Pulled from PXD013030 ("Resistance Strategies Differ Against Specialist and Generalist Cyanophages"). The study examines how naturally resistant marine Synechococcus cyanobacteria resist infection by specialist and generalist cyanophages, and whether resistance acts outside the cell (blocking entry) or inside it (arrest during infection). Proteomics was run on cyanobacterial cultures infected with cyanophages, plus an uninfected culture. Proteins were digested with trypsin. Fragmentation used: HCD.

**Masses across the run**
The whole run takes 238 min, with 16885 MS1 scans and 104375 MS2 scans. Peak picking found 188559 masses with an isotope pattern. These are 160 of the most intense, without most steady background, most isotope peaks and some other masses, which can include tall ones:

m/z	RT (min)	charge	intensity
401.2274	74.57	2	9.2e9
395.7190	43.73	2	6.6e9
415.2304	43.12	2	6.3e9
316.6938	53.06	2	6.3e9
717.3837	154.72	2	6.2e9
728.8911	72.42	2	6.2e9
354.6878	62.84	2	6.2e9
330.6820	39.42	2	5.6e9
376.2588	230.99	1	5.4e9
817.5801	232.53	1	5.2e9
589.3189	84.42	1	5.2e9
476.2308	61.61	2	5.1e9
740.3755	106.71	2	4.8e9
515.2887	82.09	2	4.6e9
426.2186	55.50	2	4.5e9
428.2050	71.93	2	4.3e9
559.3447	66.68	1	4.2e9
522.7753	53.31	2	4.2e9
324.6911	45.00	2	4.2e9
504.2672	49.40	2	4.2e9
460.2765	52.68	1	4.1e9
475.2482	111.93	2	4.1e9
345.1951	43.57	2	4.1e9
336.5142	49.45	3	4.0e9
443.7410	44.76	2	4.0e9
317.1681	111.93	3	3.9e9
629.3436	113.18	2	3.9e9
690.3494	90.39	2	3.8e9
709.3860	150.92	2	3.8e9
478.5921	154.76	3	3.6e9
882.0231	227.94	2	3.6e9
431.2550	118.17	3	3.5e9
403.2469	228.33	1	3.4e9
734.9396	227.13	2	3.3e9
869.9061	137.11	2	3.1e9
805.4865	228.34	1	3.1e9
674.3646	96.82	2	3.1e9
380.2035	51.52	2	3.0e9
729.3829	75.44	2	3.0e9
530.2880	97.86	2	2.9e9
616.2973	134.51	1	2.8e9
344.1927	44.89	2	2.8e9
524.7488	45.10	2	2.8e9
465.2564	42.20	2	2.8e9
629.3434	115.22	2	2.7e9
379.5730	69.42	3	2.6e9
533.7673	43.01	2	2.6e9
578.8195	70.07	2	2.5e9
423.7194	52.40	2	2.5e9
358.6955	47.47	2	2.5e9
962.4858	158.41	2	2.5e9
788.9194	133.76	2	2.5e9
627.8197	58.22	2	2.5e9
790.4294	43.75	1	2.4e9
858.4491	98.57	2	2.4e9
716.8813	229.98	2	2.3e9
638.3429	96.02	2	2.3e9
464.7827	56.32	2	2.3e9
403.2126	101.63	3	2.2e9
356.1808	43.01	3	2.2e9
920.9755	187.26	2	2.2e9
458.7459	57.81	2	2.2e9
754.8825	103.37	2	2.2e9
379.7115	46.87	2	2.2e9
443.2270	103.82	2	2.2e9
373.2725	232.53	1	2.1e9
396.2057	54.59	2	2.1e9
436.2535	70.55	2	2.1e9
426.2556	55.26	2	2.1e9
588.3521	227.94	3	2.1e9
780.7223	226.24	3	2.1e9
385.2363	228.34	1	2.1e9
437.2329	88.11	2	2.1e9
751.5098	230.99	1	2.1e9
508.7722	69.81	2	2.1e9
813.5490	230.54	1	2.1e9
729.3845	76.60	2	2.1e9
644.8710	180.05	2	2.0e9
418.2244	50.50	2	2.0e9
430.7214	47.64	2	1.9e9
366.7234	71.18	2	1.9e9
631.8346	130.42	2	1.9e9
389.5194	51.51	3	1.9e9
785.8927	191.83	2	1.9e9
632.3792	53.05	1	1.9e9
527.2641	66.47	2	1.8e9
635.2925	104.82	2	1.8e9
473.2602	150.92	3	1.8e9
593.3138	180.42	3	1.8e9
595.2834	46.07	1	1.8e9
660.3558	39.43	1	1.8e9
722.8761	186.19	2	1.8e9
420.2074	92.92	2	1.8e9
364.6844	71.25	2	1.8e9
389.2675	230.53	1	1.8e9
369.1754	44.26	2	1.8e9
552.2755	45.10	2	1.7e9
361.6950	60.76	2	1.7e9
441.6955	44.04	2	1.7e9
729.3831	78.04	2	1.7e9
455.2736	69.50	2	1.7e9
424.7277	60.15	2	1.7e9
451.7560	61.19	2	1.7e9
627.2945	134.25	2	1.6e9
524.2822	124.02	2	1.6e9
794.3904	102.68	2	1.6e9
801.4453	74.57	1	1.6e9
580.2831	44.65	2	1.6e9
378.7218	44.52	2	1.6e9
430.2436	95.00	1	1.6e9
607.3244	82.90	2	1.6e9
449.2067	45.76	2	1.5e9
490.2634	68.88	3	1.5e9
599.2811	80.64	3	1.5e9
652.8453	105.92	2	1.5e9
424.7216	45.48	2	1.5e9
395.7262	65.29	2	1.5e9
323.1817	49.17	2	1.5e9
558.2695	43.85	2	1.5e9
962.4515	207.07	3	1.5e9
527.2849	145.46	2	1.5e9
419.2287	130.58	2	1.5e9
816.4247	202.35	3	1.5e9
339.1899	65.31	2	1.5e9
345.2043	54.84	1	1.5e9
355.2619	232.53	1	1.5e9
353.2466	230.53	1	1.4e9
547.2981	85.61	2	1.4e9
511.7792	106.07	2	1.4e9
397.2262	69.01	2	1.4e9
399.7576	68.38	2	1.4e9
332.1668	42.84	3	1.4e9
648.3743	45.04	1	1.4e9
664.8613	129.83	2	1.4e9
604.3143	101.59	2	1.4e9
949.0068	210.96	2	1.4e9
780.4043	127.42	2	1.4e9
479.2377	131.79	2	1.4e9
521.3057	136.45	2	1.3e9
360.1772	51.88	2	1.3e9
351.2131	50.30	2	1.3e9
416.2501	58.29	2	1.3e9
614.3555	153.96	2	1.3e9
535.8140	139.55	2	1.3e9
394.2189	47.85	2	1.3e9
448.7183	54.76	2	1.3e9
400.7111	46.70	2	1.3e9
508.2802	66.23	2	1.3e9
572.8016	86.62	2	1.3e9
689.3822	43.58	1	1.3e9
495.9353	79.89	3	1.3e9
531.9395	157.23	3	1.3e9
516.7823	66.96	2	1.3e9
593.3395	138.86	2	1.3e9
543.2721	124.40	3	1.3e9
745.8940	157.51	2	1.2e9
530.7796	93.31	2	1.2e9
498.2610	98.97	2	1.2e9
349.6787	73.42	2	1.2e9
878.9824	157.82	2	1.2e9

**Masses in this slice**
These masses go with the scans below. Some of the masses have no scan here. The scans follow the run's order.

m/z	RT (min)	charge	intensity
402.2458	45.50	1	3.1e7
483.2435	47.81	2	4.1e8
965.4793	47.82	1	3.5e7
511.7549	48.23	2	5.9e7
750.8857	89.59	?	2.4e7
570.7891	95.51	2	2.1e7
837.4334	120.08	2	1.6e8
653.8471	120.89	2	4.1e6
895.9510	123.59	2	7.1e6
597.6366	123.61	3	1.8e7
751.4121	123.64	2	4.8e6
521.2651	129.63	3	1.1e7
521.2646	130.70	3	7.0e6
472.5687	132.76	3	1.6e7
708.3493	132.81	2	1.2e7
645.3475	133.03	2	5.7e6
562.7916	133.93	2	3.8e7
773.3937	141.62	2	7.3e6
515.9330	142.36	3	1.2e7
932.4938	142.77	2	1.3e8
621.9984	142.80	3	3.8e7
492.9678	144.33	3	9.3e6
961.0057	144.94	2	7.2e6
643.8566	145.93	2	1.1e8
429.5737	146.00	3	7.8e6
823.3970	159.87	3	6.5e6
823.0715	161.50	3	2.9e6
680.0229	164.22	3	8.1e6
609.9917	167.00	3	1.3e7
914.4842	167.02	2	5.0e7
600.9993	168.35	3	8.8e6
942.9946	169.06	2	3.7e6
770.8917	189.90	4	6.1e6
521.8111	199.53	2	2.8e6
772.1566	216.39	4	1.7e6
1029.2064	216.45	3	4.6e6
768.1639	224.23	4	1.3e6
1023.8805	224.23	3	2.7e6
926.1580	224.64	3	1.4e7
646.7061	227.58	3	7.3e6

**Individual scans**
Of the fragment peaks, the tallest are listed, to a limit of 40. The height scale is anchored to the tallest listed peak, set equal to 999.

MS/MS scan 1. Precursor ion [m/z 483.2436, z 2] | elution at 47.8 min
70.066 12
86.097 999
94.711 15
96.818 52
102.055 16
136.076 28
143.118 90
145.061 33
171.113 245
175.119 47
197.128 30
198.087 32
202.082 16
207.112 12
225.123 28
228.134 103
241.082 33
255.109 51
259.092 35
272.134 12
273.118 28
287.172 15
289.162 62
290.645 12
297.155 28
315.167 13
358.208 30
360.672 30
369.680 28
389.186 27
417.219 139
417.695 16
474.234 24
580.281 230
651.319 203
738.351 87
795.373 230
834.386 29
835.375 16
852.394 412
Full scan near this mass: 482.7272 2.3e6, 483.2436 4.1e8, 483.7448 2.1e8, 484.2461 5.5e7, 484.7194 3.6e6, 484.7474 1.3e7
Rank 1: LGGSAYQNR, 0.99
Peak assignments: 86.097: imm. L/I | 136.076: imm. Y | 143.118: a2 | 145.061: int(GS) | 171.113: b2 | 175.119: y1 | 202.082: int(GGS) | 228.134: b3 | 272.134: y2-NH3 | 273.118: int(GGSA) | 287.172: a4 | 289.162: y2 | 290.645: y4(2+) | 297.155: b4-H2O | 315.167: b4 | 360.672: y6-H2O(2+) | 369.680: y6(2+) | 389.186: y7-H2O(2+) | 417.219: y3 | 417.695: y8-H2O(2+) | 474.234: precursor-H2O(2+) | 580.281: y4 | 651.319: y5 | 738.351: y6 | 795.373: y7 | 834.386: y8-H2O | 835.375: y8-NH3 | 852.394: y8

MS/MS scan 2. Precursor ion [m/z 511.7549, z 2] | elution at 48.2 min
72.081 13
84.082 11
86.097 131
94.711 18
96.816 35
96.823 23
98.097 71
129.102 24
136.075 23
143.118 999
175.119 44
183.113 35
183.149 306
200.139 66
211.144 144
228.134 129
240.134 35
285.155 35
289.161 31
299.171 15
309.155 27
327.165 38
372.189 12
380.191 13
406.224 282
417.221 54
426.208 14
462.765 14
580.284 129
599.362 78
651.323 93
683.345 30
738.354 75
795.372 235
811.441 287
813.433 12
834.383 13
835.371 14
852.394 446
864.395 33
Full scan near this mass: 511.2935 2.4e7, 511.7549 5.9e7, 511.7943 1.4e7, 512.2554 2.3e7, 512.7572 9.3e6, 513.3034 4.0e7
Against scan 1, this peptide measures about 57.02 Da heavier. The peaks in common include that scan's y1, y2, y3, y4, y5, y6, y7 and y8. Shifted by that mass: scan 1's b2 to 228.134, b3 to 285.155, b4 to 372.189.
Rank 1: (+57.02)-LGGSAYQNR, 0.80 / anything else, 0.20
Peak assignments: 86.097: imm. L/I | 136.075: imm. Y | 143.118: a1 | 175.119: y1 | 200.139: a2 | 228.134: b2 | 285.155: b3 | 289.161: y2 | 372.189: b4 | 417.221: y3 | 580.284: y4 | 651.323: y5 | 738.354: y6 | 795.372: y7 | 834.383: y8-H2O | 835.371: y8-NH3 | 852.394: y8

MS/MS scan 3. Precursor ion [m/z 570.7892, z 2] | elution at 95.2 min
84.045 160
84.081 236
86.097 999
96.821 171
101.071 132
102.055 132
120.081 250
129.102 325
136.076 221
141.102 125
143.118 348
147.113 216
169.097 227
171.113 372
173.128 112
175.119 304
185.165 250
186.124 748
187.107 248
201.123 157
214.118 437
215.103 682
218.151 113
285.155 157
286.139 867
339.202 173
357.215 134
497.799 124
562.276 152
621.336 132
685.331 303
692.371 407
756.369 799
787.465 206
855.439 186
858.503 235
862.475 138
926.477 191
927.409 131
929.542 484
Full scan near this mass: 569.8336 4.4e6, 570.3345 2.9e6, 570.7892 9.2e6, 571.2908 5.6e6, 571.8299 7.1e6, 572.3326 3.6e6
Rank 1: VDAVASM(+15.99)LYR, 0.99
Peak assignments: 86.097: imm. L/I | 136.076: imm. Y | 143.118: int(AV-CO) | 171.113: int(AV) | 175.119: y1 | 187.107: a2 | 215.103: b2 | 286.139: b3 | 562.276: precursor-NH3(2+) | 621.336: y5-CH4SO | 685.331: y5 | 692.371: y6-CH4SO | 756.369: y6 | 855.439: y7 | 862.475: y8-CH4SO | 926.477: y8

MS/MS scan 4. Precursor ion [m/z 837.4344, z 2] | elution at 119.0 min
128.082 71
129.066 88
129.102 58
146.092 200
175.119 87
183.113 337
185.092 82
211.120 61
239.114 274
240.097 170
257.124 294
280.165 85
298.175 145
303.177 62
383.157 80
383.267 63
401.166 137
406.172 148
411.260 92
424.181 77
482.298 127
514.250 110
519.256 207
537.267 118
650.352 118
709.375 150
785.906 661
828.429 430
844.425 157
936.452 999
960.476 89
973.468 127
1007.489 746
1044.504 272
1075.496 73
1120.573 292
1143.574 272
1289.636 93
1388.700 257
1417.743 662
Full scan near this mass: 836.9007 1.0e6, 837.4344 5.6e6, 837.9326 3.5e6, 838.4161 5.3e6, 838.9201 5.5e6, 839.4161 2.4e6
Rank 1: no peptide assigned

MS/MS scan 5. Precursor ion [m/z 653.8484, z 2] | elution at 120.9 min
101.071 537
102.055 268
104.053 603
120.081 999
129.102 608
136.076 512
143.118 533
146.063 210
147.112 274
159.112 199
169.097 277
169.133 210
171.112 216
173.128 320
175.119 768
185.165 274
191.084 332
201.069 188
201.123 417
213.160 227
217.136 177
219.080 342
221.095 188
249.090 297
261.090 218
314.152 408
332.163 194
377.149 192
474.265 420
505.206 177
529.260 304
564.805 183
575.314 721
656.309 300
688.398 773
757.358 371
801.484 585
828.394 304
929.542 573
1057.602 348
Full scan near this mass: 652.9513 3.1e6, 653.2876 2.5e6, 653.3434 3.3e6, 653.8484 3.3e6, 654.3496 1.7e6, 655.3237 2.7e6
Rank 1: M(+15.99)TQQLLTGLER isolated at M+1, 0.99
Peak assignments: 101.071: imm. Q | 102.055: imm. E | 104.053: imm. M | 175.119: y1 | 221.095: a2 | 249.090: b2 | 377.149: b3 | 474.265: y4 | 505.206: b4 | 575.314: y5 | 688.398: y6 | 801.484: y7 | 929.542: y8 | 1057.602: y9

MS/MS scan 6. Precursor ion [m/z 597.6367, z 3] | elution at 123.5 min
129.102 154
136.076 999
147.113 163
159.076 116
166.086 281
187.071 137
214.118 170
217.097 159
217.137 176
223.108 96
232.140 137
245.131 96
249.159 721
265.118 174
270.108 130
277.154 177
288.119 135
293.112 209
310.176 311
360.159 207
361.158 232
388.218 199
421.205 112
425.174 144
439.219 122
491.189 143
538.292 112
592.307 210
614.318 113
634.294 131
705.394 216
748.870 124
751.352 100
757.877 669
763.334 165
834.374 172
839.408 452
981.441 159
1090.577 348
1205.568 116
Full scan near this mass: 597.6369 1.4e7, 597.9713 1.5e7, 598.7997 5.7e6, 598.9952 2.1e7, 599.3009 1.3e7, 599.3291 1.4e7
Rank 1: IYATDHPDQVLVEYK, 0.99
Peak assignments: 129.102: y1-H2O | 136.076: imm. Y | 147.113: y1 | 249.159: a2 | 265.118: int(EY-CO) | 270.108: int(ATD-H2O) | 277.154: b2 | 288.119: int(ATD) | 293.112: int(EY) | 310.176: y2 | 421.205: y3-H2O | 425.174: int(ATDH) | 439.219: y3 | 614.318: y10(2+) | 748.870: y13-H2O(2+) | 757.877: y13(2+) | 839.408: y14(2+) | 1090.577: y9

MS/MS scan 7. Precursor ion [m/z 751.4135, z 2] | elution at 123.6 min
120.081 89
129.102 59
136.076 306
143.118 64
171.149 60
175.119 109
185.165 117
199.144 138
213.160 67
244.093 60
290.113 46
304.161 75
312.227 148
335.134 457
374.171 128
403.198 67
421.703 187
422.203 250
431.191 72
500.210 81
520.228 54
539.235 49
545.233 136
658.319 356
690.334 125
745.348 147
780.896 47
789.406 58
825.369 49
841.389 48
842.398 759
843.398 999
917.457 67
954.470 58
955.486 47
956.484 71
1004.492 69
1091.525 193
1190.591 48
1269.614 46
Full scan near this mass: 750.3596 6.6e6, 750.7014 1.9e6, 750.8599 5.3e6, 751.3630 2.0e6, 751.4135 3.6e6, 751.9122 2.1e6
Rank 1: VVLVSSGAVGLGC(+57.02)QR, 0.99
Peak assignments: 171.149: a2 | 175.119: y1 | 199.144: b2 | 312.227: b3 | 520.228: y4 | 690.334: y6 | 789.406: y7 | 917.457: y9 | 1004.492: y10 | 1091.525: y11 | 1190.591: y12

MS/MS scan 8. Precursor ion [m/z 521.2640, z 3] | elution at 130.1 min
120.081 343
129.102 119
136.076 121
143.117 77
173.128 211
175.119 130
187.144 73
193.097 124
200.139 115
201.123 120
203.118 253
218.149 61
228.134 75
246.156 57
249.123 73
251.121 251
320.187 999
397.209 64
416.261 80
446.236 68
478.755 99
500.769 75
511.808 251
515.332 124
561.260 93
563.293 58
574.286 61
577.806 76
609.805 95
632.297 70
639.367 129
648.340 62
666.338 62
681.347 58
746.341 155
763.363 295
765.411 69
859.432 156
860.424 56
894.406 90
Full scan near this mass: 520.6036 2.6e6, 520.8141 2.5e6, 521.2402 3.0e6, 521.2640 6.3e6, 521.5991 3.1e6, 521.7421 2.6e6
Rank 1: ETLAM(+15.99)VFDPPNRR, 0.99
Peak assignments: 120.081: imm. F | 175.119: y1 | 320.187: y5(2+) | 397.209: b4-H2O | 500.769: y8(2+) | 574.286: y9(2+) | 577.806: y10-CH4SO(2+) | 609.805: y10(2+) | 639.367: y5

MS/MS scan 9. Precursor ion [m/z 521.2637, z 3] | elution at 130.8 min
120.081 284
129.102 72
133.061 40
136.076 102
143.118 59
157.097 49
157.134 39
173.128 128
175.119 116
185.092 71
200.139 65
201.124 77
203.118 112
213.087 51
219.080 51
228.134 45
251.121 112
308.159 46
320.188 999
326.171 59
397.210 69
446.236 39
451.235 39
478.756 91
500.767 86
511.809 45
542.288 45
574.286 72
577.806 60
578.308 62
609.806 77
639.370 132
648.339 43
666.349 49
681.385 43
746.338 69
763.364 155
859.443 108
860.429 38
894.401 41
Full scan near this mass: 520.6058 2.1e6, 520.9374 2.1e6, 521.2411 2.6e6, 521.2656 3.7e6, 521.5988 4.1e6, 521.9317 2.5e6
The same precursor as scan 8. Shared peaks include that scan's y1, y5, y5(2+), y8(2+), y9(2+) and y10(2+).
Rank 1: ETLAM(+15.99)VFDPPNRR, 0.99
Peak assignments: 120.081: imm. F | 175.119: y1 | 213.087: b2-H2O | 219.080: int(AM(+15.99)) | 320.188: y5(2+) | 326.171: b3-H2O | 397.210: b4-H2O | 451.235: y7(2+) | 500.767: y8(2+) | 542.288: y9-CH4SO(2+) | 574.286: y9(2+) | 577.806: y10-CH4SO(2+) | 578.308: y10-CH4SO(2+) M+1 | 609.806: y10(2+) | 639.370: y5 | 666.349: y11(2+)

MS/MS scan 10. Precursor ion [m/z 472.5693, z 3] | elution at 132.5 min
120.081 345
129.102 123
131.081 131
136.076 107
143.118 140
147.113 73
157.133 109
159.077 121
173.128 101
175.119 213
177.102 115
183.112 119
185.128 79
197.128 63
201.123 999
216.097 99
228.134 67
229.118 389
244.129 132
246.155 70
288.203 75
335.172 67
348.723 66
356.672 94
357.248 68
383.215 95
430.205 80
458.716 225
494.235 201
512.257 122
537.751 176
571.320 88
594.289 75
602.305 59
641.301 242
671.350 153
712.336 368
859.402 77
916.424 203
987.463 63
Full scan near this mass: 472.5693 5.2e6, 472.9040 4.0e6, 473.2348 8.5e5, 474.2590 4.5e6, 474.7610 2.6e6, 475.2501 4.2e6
Rank 1: DLLSAGFAEEHAR, 0.99
Peak assignments: 120.081: imm. F | 131.081: int(SA-CO) | 159.077: int(SA) | 175.119: y1 | 201.123: a2 | 216.097: int(SAG) | 229.118: b2 | 246.155: y2 | 356.672: y6(2+) | 383.215: y3 | 430.205: y7(2+) | 458.716: y8(2+) | 494.235: y9(2+) | 512.257: y4 | 537.751: y10(2+) | 594.289: y11(2+) | 641.301: y5 | 712.336: y6 | 859.402: y7 | 916.424: y8 | 987.463: y9

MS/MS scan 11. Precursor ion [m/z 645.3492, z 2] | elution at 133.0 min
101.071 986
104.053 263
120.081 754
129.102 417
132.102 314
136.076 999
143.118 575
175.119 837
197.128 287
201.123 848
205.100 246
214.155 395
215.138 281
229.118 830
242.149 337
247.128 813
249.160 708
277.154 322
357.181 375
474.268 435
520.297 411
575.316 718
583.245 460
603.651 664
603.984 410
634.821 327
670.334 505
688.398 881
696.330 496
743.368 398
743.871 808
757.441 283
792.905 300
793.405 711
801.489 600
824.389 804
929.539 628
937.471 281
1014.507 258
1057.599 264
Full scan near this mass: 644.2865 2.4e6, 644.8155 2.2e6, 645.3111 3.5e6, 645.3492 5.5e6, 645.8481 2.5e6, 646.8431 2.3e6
Rank 1: MTQQLLTGLER, 0.99
Peak assignments: 101.071: imm. Q | 104.053: imm. M | 175.119: y1 | 205.100: a2 | 474.268: y4 | 520.297: y9-H2O(2+) | 575.316: y5 | 688.398: y6 | 801.489: y7 | 929.539: y8 | 1057.599: y9

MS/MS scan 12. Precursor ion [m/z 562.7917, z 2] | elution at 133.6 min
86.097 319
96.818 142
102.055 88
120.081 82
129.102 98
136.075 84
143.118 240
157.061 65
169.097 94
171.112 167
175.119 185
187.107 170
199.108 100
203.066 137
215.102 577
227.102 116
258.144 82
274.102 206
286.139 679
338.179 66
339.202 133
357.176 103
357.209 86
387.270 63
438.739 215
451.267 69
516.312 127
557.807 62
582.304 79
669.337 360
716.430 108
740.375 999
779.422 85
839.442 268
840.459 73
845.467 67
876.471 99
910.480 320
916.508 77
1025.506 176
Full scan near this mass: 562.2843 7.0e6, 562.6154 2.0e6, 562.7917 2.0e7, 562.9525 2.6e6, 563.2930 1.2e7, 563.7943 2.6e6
Relative to scan 3, the neutral mass is about 16.00 Da lighter. The peaks in common include scan 3's b2, b3 and y1. Shifted by that mass: scan 3's y5 to 669.337, y6 to 740.375, y7 to 839.442, y8 to 910.480.
Rank 1: VDAVASMLYR, 0.99
Peak assignments: 86.097: imm. L/I | 136.075: imm. Y | 143.118: int(AV-CO) | 171.112: int(AV) | 175.119: y1 | 187.107: a2 | 215.102: b2 | 258.144: a3 | 286.139: b3 | 338.179: y2 | 357.176: int(DAVA) | 451.267: y3 | 582.304: y4 | 669.337: y5 | 740.375: y6 | 839.442: y7 | 910.480: y8 | 1025.506: y9

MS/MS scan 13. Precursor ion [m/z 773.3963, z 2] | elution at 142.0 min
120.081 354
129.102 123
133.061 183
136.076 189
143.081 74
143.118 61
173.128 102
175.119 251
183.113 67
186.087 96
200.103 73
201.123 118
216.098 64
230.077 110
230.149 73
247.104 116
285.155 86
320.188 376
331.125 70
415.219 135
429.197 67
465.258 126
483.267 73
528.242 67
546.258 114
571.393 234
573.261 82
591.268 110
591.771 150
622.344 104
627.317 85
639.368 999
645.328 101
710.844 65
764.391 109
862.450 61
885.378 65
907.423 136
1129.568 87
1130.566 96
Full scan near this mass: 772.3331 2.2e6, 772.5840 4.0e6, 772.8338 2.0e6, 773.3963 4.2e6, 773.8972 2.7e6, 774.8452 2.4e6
Rank 1: ETLAMVFDPPNRR, 0.90
Peak assignments: 120.081: imm. F | 175.119: y1 | 415.219: b4 | 465.258: int(PPNR) | 546.258: b5 | 622.344: y5-NH3 | 627.317: b6-H2O | 639.368: y5 | 645.328: b6 | 764.391: precursor-H2O(2+) | 907.423: b8

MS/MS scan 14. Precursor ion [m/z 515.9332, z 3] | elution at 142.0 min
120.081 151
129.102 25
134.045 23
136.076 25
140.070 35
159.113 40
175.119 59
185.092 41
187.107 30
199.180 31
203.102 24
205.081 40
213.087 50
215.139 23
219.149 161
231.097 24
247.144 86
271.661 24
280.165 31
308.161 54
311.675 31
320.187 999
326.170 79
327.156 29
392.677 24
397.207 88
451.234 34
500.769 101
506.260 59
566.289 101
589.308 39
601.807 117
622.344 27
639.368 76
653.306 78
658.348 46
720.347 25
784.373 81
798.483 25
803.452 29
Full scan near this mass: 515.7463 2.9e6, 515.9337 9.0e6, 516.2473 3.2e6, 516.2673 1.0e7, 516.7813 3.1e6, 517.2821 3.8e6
Relative to scan 9, this peptide measures about 15.99 Da lighter. The peaks in common include scan 9's y1, y5, y5(2+), y7(2+) and y8(2+). Shifted by that mass, divided by the ion's charge: scan 9's y9(2+) to 566.289, y10(2+) to 601.807, y11(2+) to 658.348.
Rank 1: ETLAMVFDPPNRR, 0.99
Peak assignments: 120.081: imm. F | 175.119: y1 | 203.102: a2 | 213.087: b2-H2O | 215.139: int(TL) | 219.149: int(VF-CO) | 231.097: b2 | 247.144: int(VF) | 271.661: y4(2+) | 311.675: y5-NH3(2+) | 320.187: y5(2+) | 326.170: b3-H2O | 397.207: b4-H2O | 451.234: y7(2+) | 500.769: y8(2+) | 566.289: y9(2+) | 601.807: y10(2+) | 622.344: y5-NH3 | 639.368: y5 | 658.348: y11(2+)

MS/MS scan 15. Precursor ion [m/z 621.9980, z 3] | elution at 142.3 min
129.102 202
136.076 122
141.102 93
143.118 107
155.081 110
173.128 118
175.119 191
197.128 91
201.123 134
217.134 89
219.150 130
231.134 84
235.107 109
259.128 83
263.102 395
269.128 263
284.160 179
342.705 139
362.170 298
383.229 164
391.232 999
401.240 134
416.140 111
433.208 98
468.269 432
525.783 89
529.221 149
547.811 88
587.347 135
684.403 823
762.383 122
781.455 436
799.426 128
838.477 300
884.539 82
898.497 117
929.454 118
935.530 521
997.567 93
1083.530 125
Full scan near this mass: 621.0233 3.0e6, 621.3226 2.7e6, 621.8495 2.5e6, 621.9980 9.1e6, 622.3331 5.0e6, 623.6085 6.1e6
Rank 1: LSTVLGGGEDPGPPAEIVR, 0.99
Peak assignments: 155.081: int(PG) | 173.128: a2 | 175.119: y1 | 201.123: b2 | 284.160: b3-H2O | 342.705: y6(2+) | 383.229: b4-H2O | 391.232: y7(2+) | 401.240: b4 | 468.269: y9(2+) | 525.783: y10(2+) | 587.347: y5 | 684.403: y6 | 781.455: y7 | 838.477: y8 | 929.454: b10 | 935.530: y9 | 1083.530: b12

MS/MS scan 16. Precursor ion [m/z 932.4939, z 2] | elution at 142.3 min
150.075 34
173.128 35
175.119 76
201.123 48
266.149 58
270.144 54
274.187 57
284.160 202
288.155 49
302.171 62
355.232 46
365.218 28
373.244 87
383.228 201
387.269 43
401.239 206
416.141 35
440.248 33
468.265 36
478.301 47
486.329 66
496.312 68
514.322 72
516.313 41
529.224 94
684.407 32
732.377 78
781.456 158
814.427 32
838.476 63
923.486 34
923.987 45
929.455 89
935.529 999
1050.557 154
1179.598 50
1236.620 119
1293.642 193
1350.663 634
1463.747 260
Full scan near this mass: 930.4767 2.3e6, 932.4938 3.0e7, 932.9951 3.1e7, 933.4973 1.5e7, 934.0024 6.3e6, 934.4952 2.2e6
Same neutral mass as scan 15, at another charge and at about the same time. Shared peaks include that scan's b4, b10, y1, y6, y7, y8, y9 and y9(2+).
Rank 1: LSTVLGGGEDPGPPAEIVR, 0.99
Peak assignments: 173.128: a2 | 175.119: y1 | 201.123: b2 | 266.149: int(PPA) | 270.144: int(STV-H2O) | 274.187: y2 | 284.160: b3-H2O | 288.155: int(STV) | 302.171: b3 | 373.244: a4 | 383.228: b4-H2O | 387.269: y3 | 401.239: b4 | 468.265: y9(2+) | 486.329: a5 | 496.312: b5-H2O | 514.322: b5 | 516.313: y4 | 684.407: y6 | 732.377: y15(2+) | 781.456: y7 | 814.427: b9 | 838.476: y8 | 923.486: precursor-H2O(2+) | 923.987: precursor-NH3(2+) | 929.455: b10 | 935.529: y9 | 1050.557: y10 | 1179.598: y11 | 1236.620: y12 | 1293.642: y13 | 1350.663: y14 | 1463.747: y15

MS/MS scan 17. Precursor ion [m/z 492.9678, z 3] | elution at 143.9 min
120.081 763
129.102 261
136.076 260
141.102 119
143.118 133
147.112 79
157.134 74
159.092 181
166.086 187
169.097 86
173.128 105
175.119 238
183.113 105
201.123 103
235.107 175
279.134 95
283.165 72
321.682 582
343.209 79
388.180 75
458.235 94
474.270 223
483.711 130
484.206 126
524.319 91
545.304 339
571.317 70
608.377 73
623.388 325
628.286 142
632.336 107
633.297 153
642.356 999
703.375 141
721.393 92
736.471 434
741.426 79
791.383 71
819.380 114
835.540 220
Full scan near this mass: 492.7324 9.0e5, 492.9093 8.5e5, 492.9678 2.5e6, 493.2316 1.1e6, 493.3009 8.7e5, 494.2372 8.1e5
Rank 1: KPGLQVLVPAGLER, 0.99
Peak assignments: 141.102: int(PA-CO) | 169.097: int(PA) | 175.119: y1 | 321.682: y6(2+) | 474.270: y4 | 524.319: b5 | 545.304: y5 | 608.377: int(PGLQVL) | 623.388: b6 | 642.356: y6 | 736.471: b7 | 741.426: y7 | 835.540: b8

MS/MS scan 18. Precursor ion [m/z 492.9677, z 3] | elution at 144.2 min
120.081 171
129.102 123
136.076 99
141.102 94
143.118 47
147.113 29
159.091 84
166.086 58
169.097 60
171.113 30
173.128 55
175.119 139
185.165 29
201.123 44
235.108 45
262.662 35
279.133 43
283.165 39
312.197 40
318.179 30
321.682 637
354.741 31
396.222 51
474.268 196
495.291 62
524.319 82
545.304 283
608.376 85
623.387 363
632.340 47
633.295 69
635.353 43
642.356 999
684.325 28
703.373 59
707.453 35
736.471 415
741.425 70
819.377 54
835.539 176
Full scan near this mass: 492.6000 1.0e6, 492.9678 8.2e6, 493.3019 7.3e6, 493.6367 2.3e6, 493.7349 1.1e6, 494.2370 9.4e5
The same precursor as scan 17 and at about the same time. Recurring here: scan 17's b7, b8, y1, y4, y5, y6, y6(2+) and y7.
Rank 1: KPGLQVLVPAGLER, 0.99
Peak assignments: 141.102: int(PA-CO) | 143.118: int(GL-CO) | 169.097: int(PA) | 171.113: int(GL) | 175.119: y1 | 262.662: b5(2+) | 312.197: b6(2+) | 321.682: y6(2+) | 396.222: int(PGLQ) | 474.268: y4 | 495.291: int(PGLQV) | 524.319: b5 | 545.304: y5 | 608.376: int(PGLQVL) | 623.387: b6 | 642.356: y6 | 736.471: b7 | 741.425: y7 | 835.539: b8

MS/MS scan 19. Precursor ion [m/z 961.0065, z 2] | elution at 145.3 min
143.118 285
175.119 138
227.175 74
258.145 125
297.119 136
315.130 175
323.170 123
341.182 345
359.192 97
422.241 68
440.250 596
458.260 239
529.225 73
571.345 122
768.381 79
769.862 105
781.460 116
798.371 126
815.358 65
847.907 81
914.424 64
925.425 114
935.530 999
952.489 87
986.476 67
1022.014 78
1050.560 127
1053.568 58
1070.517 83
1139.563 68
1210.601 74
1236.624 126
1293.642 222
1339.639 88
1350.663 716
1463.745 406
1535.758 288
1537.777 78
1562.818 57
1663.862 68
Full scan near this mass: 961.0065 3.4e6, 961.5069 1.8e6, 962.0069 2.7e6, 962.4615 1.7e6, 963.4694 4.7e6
Compared with scan 16, the neutral mass is about 57.03 Da heavier. The peaks in common include scan 16's y1, y7, y9, y10, y12, y13, y14 and y15. Moved by the same mass: that scan's b2 to 258.145, b3 to 359.192, b4 to 458.260, b5 to 571.345, b10 to 986.476.
Rank 1: (+57.02)-LSTVLGGGEDPGPPAEIVR, 0.65 / anything else, 0.35
Peak assignments: 143.118: a1 | 175.119: y1 | 258.145: b2 | 323.170: int(GPPA) | 341.182: b3-H2O | 359.192: b3 | 440.250: b4-H2O | 458.260: b4 | 571.345: b5 | 781.460: y7 | 935.530: y9 | 952.489: precursor-NH3(2+) | 986.476: b10 | 1050.560: y10 | 1236.624: y12 | 1293.642: y13 | 1350.663: y14 | 1463.745: y15 | 1562.818: y16 | 1663.862: y17

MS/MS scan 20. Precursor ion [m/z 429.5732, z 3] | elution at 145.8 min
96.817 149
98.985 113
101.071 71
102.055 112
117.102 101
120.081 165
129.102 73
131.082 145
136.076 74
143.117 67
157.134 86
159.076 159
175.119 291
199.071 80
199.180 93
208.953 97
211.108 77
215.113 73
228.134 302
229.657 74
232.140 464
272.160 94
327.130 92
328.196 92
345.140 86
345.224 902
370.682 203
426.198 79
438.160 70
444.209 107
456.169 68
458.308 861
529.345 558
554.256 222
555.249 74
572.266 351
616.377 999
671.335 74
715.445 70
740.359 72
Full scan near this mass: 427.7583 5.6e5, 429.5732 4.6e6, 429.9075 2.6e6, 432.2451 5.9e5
Rank 1: VQAGSEVSALLGR, 0.99
Peak assignments: 101.071: imm. Q | 102.055: imm. E | 131.082: int(SA-CO) | 159.076: int(SA) | 175.119: y1 | 211.108: b2-NH3 | 215.113: y2-NH3 | 228.134: b2 | 229.657: y4(2+) | 232.140: y2 | 272.160: int(SAL) | 328.196: y3-NH3 | 345.140: int(AGSE) | 345.224: y3 | 426.198: b5-NH3 | 458.308: y4 | 529.345: y5 | 554.256: b6-H2O | 572.266: b6 | 616.377: y6 | 671.335: b7 | 715.445: y7 | 740.359: b8-H2O

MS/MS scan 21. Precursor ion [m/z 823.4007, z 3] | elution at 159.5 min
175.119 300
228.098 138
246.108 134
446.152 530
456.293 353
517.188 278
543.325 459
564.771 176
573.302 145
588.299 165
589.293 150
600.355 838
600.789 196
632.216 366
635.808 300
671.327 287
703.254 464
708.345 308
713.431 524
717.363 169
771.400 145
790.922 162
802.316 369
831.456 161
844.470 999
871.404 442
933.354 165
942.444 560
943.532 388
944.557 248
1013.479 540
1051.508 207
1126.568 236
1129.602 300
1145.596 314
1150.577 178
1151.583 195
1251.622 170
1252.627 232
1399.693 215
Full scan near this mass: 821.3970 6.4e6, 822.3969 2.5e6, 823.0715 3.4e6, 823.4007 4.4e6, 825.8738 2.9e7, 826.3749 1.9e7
Rank 1: no reliable match

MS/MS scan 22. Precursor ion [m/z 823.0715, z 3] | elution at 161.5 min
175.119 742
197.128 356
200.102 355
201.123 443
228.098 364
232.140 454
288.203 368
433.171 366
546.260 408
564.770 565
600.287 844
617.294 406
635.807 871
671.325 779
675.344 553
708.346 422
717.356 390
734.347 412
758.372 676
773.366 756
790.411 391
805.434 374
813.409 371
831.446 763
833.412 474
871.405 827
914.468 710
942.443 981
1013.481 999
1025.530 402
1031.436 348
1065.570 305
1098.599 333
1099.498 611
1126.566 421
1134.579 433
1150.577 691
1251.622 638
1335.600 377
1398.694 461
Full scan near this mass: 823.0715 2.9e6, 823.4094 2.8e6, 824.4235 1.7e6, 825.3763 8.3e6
Rank 1: (+57.02)-LKAM(+15.99)EAPAAGDAAALAAYNNTFGR, 0.30 / LK(+57.02)AM(+15.99)EAPAAGDAAALAAYNNTFGR, 0.05 / anything else, 0.65
The fragments leave the site open.
Peak assignments (first sequence): 175.119: y1 | 200.102: int(AAG) | 232.140: y2 | 564.770: b11(2+) | 600.287: b12(2+) | 635.807: b13(2+) | 671.325: b14(2+) | 708.346: y6 | 717.356: b6 | 871.405: y7 | 942.443: y8 | 1013.481: y9 | 1126.566: y10

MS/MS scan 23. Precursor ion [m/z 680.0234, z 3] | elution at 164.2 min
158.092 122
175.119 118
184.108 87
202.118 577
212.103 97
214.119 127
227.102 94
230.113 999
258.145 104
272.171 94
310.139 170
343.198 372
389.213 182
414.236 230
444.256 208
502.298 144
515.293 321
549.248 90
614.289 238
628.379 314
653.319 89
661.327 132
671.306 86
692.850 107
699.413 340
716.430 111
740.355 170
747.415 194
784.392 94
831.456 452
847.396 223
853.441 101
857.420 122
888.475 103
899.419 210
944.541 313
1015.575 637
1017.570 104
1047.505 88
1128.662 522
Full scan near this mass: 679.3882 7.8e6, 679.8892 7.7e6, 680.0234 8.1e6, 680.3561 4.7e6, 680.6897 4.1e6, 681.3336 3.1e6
Rank 1: ITHGPLQPFSIGEEIM(+15.99)PR, 0.90
Peak assignments: 158.092: y1-NH3 | 175.119: y1 | 272.171: y2 | 661.327: y5 | 747.415: b7 | 847.396: y7 | 1047.505: y9

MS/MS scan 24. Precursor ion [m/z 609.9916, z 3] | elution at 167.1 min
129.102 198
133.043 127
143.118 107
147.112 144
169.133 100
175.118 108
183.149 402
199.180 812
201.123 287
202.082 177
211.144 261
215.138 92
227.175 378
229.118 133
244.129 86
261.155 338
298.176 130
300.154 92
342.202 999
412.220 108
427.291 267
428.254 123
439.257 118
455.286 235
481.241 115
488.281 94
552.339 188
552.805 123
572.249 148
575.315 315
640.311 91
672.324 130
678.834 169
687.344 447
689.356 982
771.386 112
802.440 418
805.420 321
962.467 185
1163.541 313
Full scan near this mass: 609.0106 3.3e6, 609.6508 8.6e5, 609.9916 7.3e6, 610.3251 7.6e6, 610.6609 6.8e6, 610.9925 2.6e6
Rank 1: LIDIPISNC(+57.02)INSNINK, 0.99
Peak assignments: 129.102: y1-H2O | 133.043: imm. C(cam) | 147.112: y1 | 183.149: int(IP-CO) | 199.180: a2 | 201.123: int(IS) | 202.082: int(SN) | 211.144: int(IP) | 227.175: b2 | 229.118: int(ID) | 244.129: y2-NH3 | 261.155: y2 | 298.176: int(PIS) | 342.202: b3 | 412.220: int(PISN) | 427.291: a4 | 439.257: int(IDIP) | 455.286: b4 | 488.281: y4 | 552.339: b5 | 572.249: int(PISNC(+57.02)) | 575.315: y5 | 672.324: y6-NH3 | 678.834: y12-NH3(2+) | 687.344: y12(2+) | 689.356: y6 | 802.440: y7 | 962.467: y8 | 1163.541: y10

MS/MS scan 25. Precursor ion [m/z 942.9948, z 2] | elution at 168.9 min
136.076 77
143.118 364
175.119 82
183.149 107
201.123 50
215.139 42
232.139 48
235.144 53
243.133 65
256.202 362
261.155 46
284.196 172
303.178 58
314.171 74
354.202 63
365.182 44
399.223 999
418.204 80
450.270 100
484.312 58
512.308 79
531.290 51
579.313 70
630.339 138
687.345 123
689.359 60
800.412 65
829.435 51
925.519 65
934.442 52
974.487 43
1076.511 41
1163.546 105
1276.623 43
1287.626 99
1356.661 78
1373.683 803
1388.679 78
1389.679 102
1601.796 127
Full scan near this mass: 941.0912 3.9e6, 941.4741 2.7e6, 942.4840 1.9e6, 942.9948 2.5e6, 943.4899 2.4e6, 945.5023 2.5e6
Relative to scan 24, this peptide measures about 57.02 Da heavier. The peaks in common include scan 24's y2, y6, y10 and y12(2+). Shifted by that mass: that scan's b2 to 284.196, b3 to 399.223, b4 to 512.308.
Rank 1: (+57.02)-LIDIPISNC(+57.02)INSNINK, 0.65 / anything else, 0.35
Peak assignments: 143.118: a1 | 201.123: int(IS) | 256.202: a2 | 261.155: y2 | 284.196: b2 | 399.223: b3 | 484.312: a4 | 512.308: b4 | 687.345: y12(2+) | 689.359: y6 | 1076.511: y9 | 1163.546: y10 | 1276.623: y11 | 1356.661: y12-NH3 | 1373.683: y12 | 1601.796: y14

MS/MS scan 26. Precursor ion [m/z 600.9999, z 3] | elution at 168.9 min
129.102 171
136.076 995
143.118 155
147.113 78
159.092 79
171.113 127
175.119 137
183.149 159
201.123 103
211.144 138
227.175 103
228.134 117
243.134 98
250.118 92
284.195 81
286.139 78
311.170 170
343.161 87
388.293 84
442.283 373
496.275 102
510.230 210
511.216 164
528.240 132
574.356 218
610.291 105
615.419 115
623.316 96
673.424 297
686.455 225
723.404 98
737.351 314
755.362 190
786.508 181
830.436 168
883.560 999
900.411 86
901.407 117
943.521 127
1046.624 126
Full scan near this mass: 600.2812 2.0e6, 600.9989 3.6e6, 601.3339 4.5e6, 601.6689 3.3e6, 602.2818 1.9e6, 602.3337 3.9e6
Rank 1: QGGLGDINYPLVADLKK, 0.99
Peak assignments: 129.102: y1-H2O | 136.076: imm. Y | 143.118: int(GL-CO) | 147.113: y1 | 171.113: int(GL) | 183.149: int(PL-CO) | 211.144: int(PL) | 228.134: int(IN) | 284.195: int(LVA) | 286.139: int(LGD) | 343.161: int(DIN) | 388.293: y3 | 442.283: y8(2+) | 496.275: int(PLVAD) | 510.230: b6-H2O | 511.216: b6-NH3 | 528.240: b6 | 574.356: y5 | 623.316: b7-H2O | 673.424: y6 | 723.404: y13(2+) | 737.351: b8-H2O | 755.362: b8 | 786.508: y7 | 883.560: y8 | 901.407: b9-NH3 | 1046.624: y9

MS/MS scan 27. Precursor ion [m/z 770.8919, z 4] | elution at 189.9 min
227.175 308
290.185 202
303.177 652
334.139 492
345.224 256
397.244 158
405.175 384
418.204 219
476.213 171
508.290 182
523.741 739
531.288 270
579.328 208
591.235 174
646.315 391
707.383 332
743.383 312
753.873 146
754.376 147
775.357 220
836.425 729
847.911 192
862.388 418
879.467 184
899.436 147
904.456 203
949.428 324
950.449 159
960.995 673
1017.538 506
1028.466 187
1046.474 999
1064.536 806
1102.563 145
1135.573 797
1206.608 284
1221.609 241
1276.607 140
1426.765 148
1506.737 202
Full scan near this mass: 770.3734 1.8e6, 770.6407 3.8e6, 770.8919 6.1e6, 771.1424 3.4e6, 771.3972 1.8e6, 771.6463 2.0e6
Rank 1: LLSTIPDHVAELHPSFYLPSSEDLDQR isolated at M+1, 0.99
Peak assignments: 227.175: b2 | 303.177: y2 | 397.244: b4-H2O | 418.204: y3 | 523.741: y9(2+) | 531.288: y4 | 646.315: y5 | 775.357: y6 | 862.388: y7 | 879.467: b16(2+) | 949.428: y8 | 960.995: b17(2+) | 1017.538: b18(2+) | 1028.466: y9-H2O | 1046.474: y9 | 1276.607: y22(2+) | 1426.765: b13

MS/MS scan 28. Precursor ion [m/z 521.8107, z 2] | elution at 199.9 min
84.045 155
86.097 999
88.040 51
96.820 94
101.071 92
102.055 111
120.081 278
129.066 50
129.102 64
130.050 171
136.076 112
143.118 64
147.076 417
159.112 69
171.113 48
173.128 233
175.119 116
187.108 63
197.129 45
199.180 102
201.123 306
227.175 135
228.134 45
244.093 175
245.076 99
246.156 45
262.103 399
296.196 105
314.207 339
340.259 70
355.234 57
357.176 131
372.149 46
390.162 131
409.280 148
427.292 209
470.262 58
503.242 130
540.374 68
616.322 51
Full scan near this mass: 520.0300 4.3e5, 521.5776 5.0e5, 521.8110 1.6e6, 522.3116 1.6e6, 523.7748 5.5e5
Rank 1: SLILLLGADQ, 0.99
Peak assignments: 84.045: imm. Q-NH3 | 86.097: imm. L/I | 88.040: imm. D | 101.071: imm. Q | 129.066: y1-H2O | 130.050: y1-NH3 | 143.118: int(LG-CO) | 147.076: y1 | 171.113: int(LG) | 173.128: a2 | 199.180: int(LI-CO) | 201.123: b2 | 227.175: int(LI) | 244.093: y2-H2O | 245.076: y2-NH3 | 262.103: y2 | 296.196: b3-H2O | 314.207: b3 | 340.259: int(LIL) | 355.234: int(LLGA) | 357.176: int(LGAD) | 372.149: y4-H2O | 390.162: y4 | 409.280: b4-H2O | 427.292: b4 | 503.242: y5 | 540.374: b5

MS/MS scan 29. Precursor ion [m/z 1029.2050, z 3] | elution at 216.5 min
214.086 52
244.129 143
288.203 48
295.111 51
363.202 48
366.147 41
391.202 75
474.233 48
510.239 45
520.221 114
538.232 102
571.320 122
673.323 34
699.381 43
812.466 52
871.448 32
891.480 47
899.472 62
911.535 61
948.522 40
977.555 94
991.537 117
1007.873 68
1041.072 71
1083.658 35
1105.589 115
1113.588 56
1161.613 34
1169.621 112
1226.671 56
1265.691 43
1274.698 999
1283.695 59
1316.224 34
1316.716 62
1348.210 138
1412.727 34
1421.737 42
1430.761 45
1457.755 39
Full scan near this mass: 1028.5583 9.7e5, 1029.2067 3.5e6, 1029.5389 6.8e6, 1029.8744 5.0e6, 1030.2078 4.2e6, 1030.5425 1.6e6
Rank 1: TAAFM(+15.99)PLQEVSINRVEGLSDVLQPGEIR, 0.99
Peak assignments: 244.129: b3 | 288.203: y2 | 295.111: int(FM(+15.99)) | 363.202: a4 | 366.147: int(AFM(+15.99)) | 391.202: b4 | 474.233: b5-CH4SO | 510.239: a5 | 520.221: b5-H2O | 538.232: b5 | 571.320: y5 | 699.381: y6 | 812.466: y7 | 891.480: y16(2+) | 911.535: y8 | 991.537: y18(2+) | 1007.873: precursor-CH4SO(3+) | 1041.072: y19(2+) | 1105.589: y20(2+) | 1113.588: y10 | 1169.621: y21(2+) | 1226.671: y11 | 1265.691: y12-H2O | 1274.698: y23(2+) | 1283.695: y12 | 1348.210: y24(2+) | 1412.727: y13 | 1421.737: y25(2+)

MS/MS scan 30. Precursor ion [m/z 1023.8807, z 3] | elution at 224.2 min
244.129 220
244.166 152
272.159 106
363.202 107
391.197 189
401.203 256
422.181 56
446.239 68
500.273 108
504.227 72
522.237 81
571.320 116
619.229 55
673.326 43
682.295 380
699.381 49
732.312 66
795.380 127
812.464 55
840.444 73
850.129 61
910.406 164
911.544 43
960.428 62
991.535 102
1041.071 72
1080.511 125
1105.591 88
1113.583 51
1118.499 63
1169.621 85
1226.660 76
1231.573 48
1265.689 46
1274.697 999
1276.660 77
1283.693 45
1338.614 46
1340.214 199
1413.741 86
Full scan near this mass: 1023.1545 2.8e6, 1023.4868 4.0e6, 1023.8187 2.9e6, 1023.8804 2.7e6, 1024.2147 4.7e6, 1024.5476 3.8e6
Against scan 29, this peptide measures about 15.97 Da lighter. The peaks in common include that scan's y10, y11, y12, y18(2+), y19(2+), y20(2+), y21(2+) and y23(2+). Shifted by that mass, divided by the ion's charge: that scan's y24(2+) to 1340.214, y25(2+) to 1413.741.
Rank 1: TAAFMPLQEVSINRVEGLSDVLQPGEIR, 0.90
Peak assignments: 244.129: b3 | 363.202: a4 | 391.197: b4 | 504.227: b5-H2O | 522.237: b5 | 571.320: y5 | 699.381: y6 | 812.464: y7 | 911.544: y8 | 991.535: y18(2+) | 1041.071: y19(2+) | 1105.591: y20(2+) | 1113.583: y10 | 1169.621: y21(2+) | 1226.660: y11 | 1265.689: y12-H2O | 1274.697: y23(2+) | 1283.693: y12 | 1340.214: y24(2+) | 1413.741: y25(2+)

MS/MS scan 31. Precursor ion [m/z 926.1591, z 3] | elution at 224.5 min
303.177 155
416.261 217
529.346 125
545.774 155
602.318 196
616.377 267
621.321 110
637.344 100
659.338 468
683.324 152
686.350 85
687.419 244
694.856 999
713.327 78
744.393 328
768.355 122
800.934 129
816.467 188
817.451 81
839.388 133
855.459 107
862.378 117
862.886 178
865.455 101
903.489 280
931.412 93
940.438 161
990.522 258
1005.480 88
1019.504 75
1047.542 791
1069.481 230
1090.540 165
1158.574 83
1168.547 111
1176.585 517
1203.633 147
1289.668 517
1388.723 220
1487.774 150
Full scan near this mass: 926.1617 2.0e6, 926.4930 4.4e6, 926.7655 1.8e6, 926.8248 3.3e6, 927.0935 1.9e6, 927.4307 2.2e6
Rank 1: DPAGWRPPAAALNAVLEGSSEASLLQR, 0.90
Peak assignments: 303.177: y2 | 416.261: y3 | 529.346: y4 | 545.774: b11(2+) | 602.318: b12(2+) | 616.377: y5 | 659.338: b13(2+) | 683.324: b6 | 686.350: b14-NH3(2+) | 687.419: y6 | 694.856: b14(2+) | 744.393: b15(2+) | 800.934: b16(2+) | 855.459: y25(3+) | 865.455: b17(2+) | 903.489: y8 | 990.522: y9 | 1019.504: b10 | 1047.542: y10 | 1090.540: b11 | 1158.574: y11-H2O | 1176.585: y11 | 1203.633: b12 | 1289.668: y12 | 1388.723: precursor(2+) | 1487.774: b15

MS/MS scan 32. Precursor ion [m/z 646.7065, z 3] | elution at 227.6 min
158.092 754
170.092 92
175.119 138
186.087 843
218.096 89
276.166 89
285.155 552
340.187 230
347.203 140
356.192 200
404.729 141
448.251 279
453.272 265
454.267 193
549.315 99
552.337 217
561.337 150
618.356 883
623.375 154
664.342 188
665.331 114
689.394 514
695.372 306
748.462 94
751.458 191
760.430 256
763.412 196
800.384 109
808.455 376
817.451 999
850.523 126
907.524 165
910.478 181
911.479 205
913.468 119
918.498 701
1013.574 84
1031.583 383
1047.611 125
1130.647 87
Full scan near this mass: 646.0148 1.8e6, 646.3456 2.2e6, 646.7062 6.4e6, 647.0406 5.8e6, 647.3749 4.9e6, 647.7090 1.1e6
Rank 1: (+57.02)-GAVAPLELVLTGAAGLTATR, 0.70 / anything else, 0.30
Peak assignments: 158.092: a2 | 175.119: y1 | 186.087: b2 | 276.166: y2 | 285.155: b3 | 340.187: int(PLE) | 347.203: y3 | 356.192: b4 | 448.251: y4 | 453.272: int(PLEL) | 552.337: int(PLELV) | 561.337: y5 | 618.356: y6 | 689.394: y7 | 695.372: b7 | 760.430: y8 | 808.455: b8 | 817.451: y9 | 907.524: b9 | 918.498: y10 | 1013.574: y11-H2O | 1031.583: y11 | 1130.647: y12

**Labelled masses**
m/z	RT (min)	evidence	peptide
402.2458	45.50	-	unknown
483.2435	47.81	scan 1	LGGSAYQNR
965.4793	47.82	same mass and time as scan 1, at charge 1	LGGSAYQNR
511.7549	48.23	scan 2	(+57.02)-LGGSAYQNR (uncertain)
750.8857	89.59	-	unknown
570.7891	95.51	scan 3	VDAVASM(+15.99)LYR
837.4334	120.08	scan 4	unknown
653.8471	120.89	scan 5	M(+15.99)TQQLLTGLER isolated at M+1
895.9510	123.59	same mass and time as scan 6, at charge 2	IYATDHPDQVLVEYK
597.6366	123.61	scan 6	IYATDHPDQVLVEYK
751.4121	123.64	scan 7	VVLVSSGAVGLGC(+57.02)QR
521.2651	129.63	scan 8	ETLAM(+15.99)VFDPPNRR
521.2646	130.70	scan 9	ETLAM(+15.99)VFDPPNRR
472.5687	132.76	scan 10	DLLSAGFAEEHAR
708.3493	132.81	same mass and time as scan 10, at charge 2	DLLSAGFAEEHAR
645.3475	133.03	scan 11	MTQQLLTGLER
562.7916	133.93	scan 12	VDAVASMLYR
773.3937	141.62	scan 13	ETLAMVFDPPNRR
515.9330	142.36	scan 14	ETLAMVFDPPNRR
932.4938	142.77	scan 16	LSTVLGGGEDPGPPAEIVR
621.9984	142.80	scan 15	LSTVLGGGEDPGPPAEIVR
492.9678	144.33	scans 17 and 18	KPGLQVLVPAGLER
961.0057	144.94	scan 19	(+57.02)-LSTVLGGGEDPGPPAEIVR (uncertain)
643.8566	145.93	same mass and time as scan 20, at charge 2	VQAGSEVSALLGR
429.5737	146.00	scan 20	VQAGSEVSALLGR
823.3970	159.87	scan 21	unknown
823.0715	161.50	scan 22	(+57.02)-LKAM(+15.99)EAPAAGDAAALAAYNNTFGR (only a guess)
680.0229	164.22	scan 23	ITHGPLQPFSIGEEIM(+15.99)PR
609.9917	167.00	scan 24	LIDIPISNC(+57.02)INSNINK
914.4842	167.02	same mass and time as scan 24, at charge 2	LIDIPISNC(+57.02)INSNINK
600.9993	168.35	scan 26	QGGLGDINYPLVADLKK
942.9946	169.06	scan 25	(+57.02)-LIDIPISNC(+57.02)INSNINK (uncertain)
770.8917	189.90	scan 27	LLSTIPDHVAELHPSFYLPSSEDLDQR isolated at M+1
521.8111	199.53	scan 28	SLILLLGADQ
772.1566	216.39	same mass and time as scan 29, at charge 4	TAAFM(+15.99)PLQEVSINRVEGLSDVLQPGEIR
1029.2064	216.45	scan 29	TAAFM(+15.99)PLQEVSINRVEGLSDVLQPGEIR
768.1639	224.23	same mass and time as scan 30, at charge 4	TAAFMPLQEVSINRVEGLSDVLQPGEIR
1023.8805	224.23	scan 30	TAAFMPLQEVSINRVEGLSDVLQPGEIR
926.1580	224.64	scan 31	DPAGWRPPAAALNAVLEGSSEASLLQR
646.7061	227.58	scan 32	(+57.02)-GAVAPLELVLTGAAGLTATR (uncertain)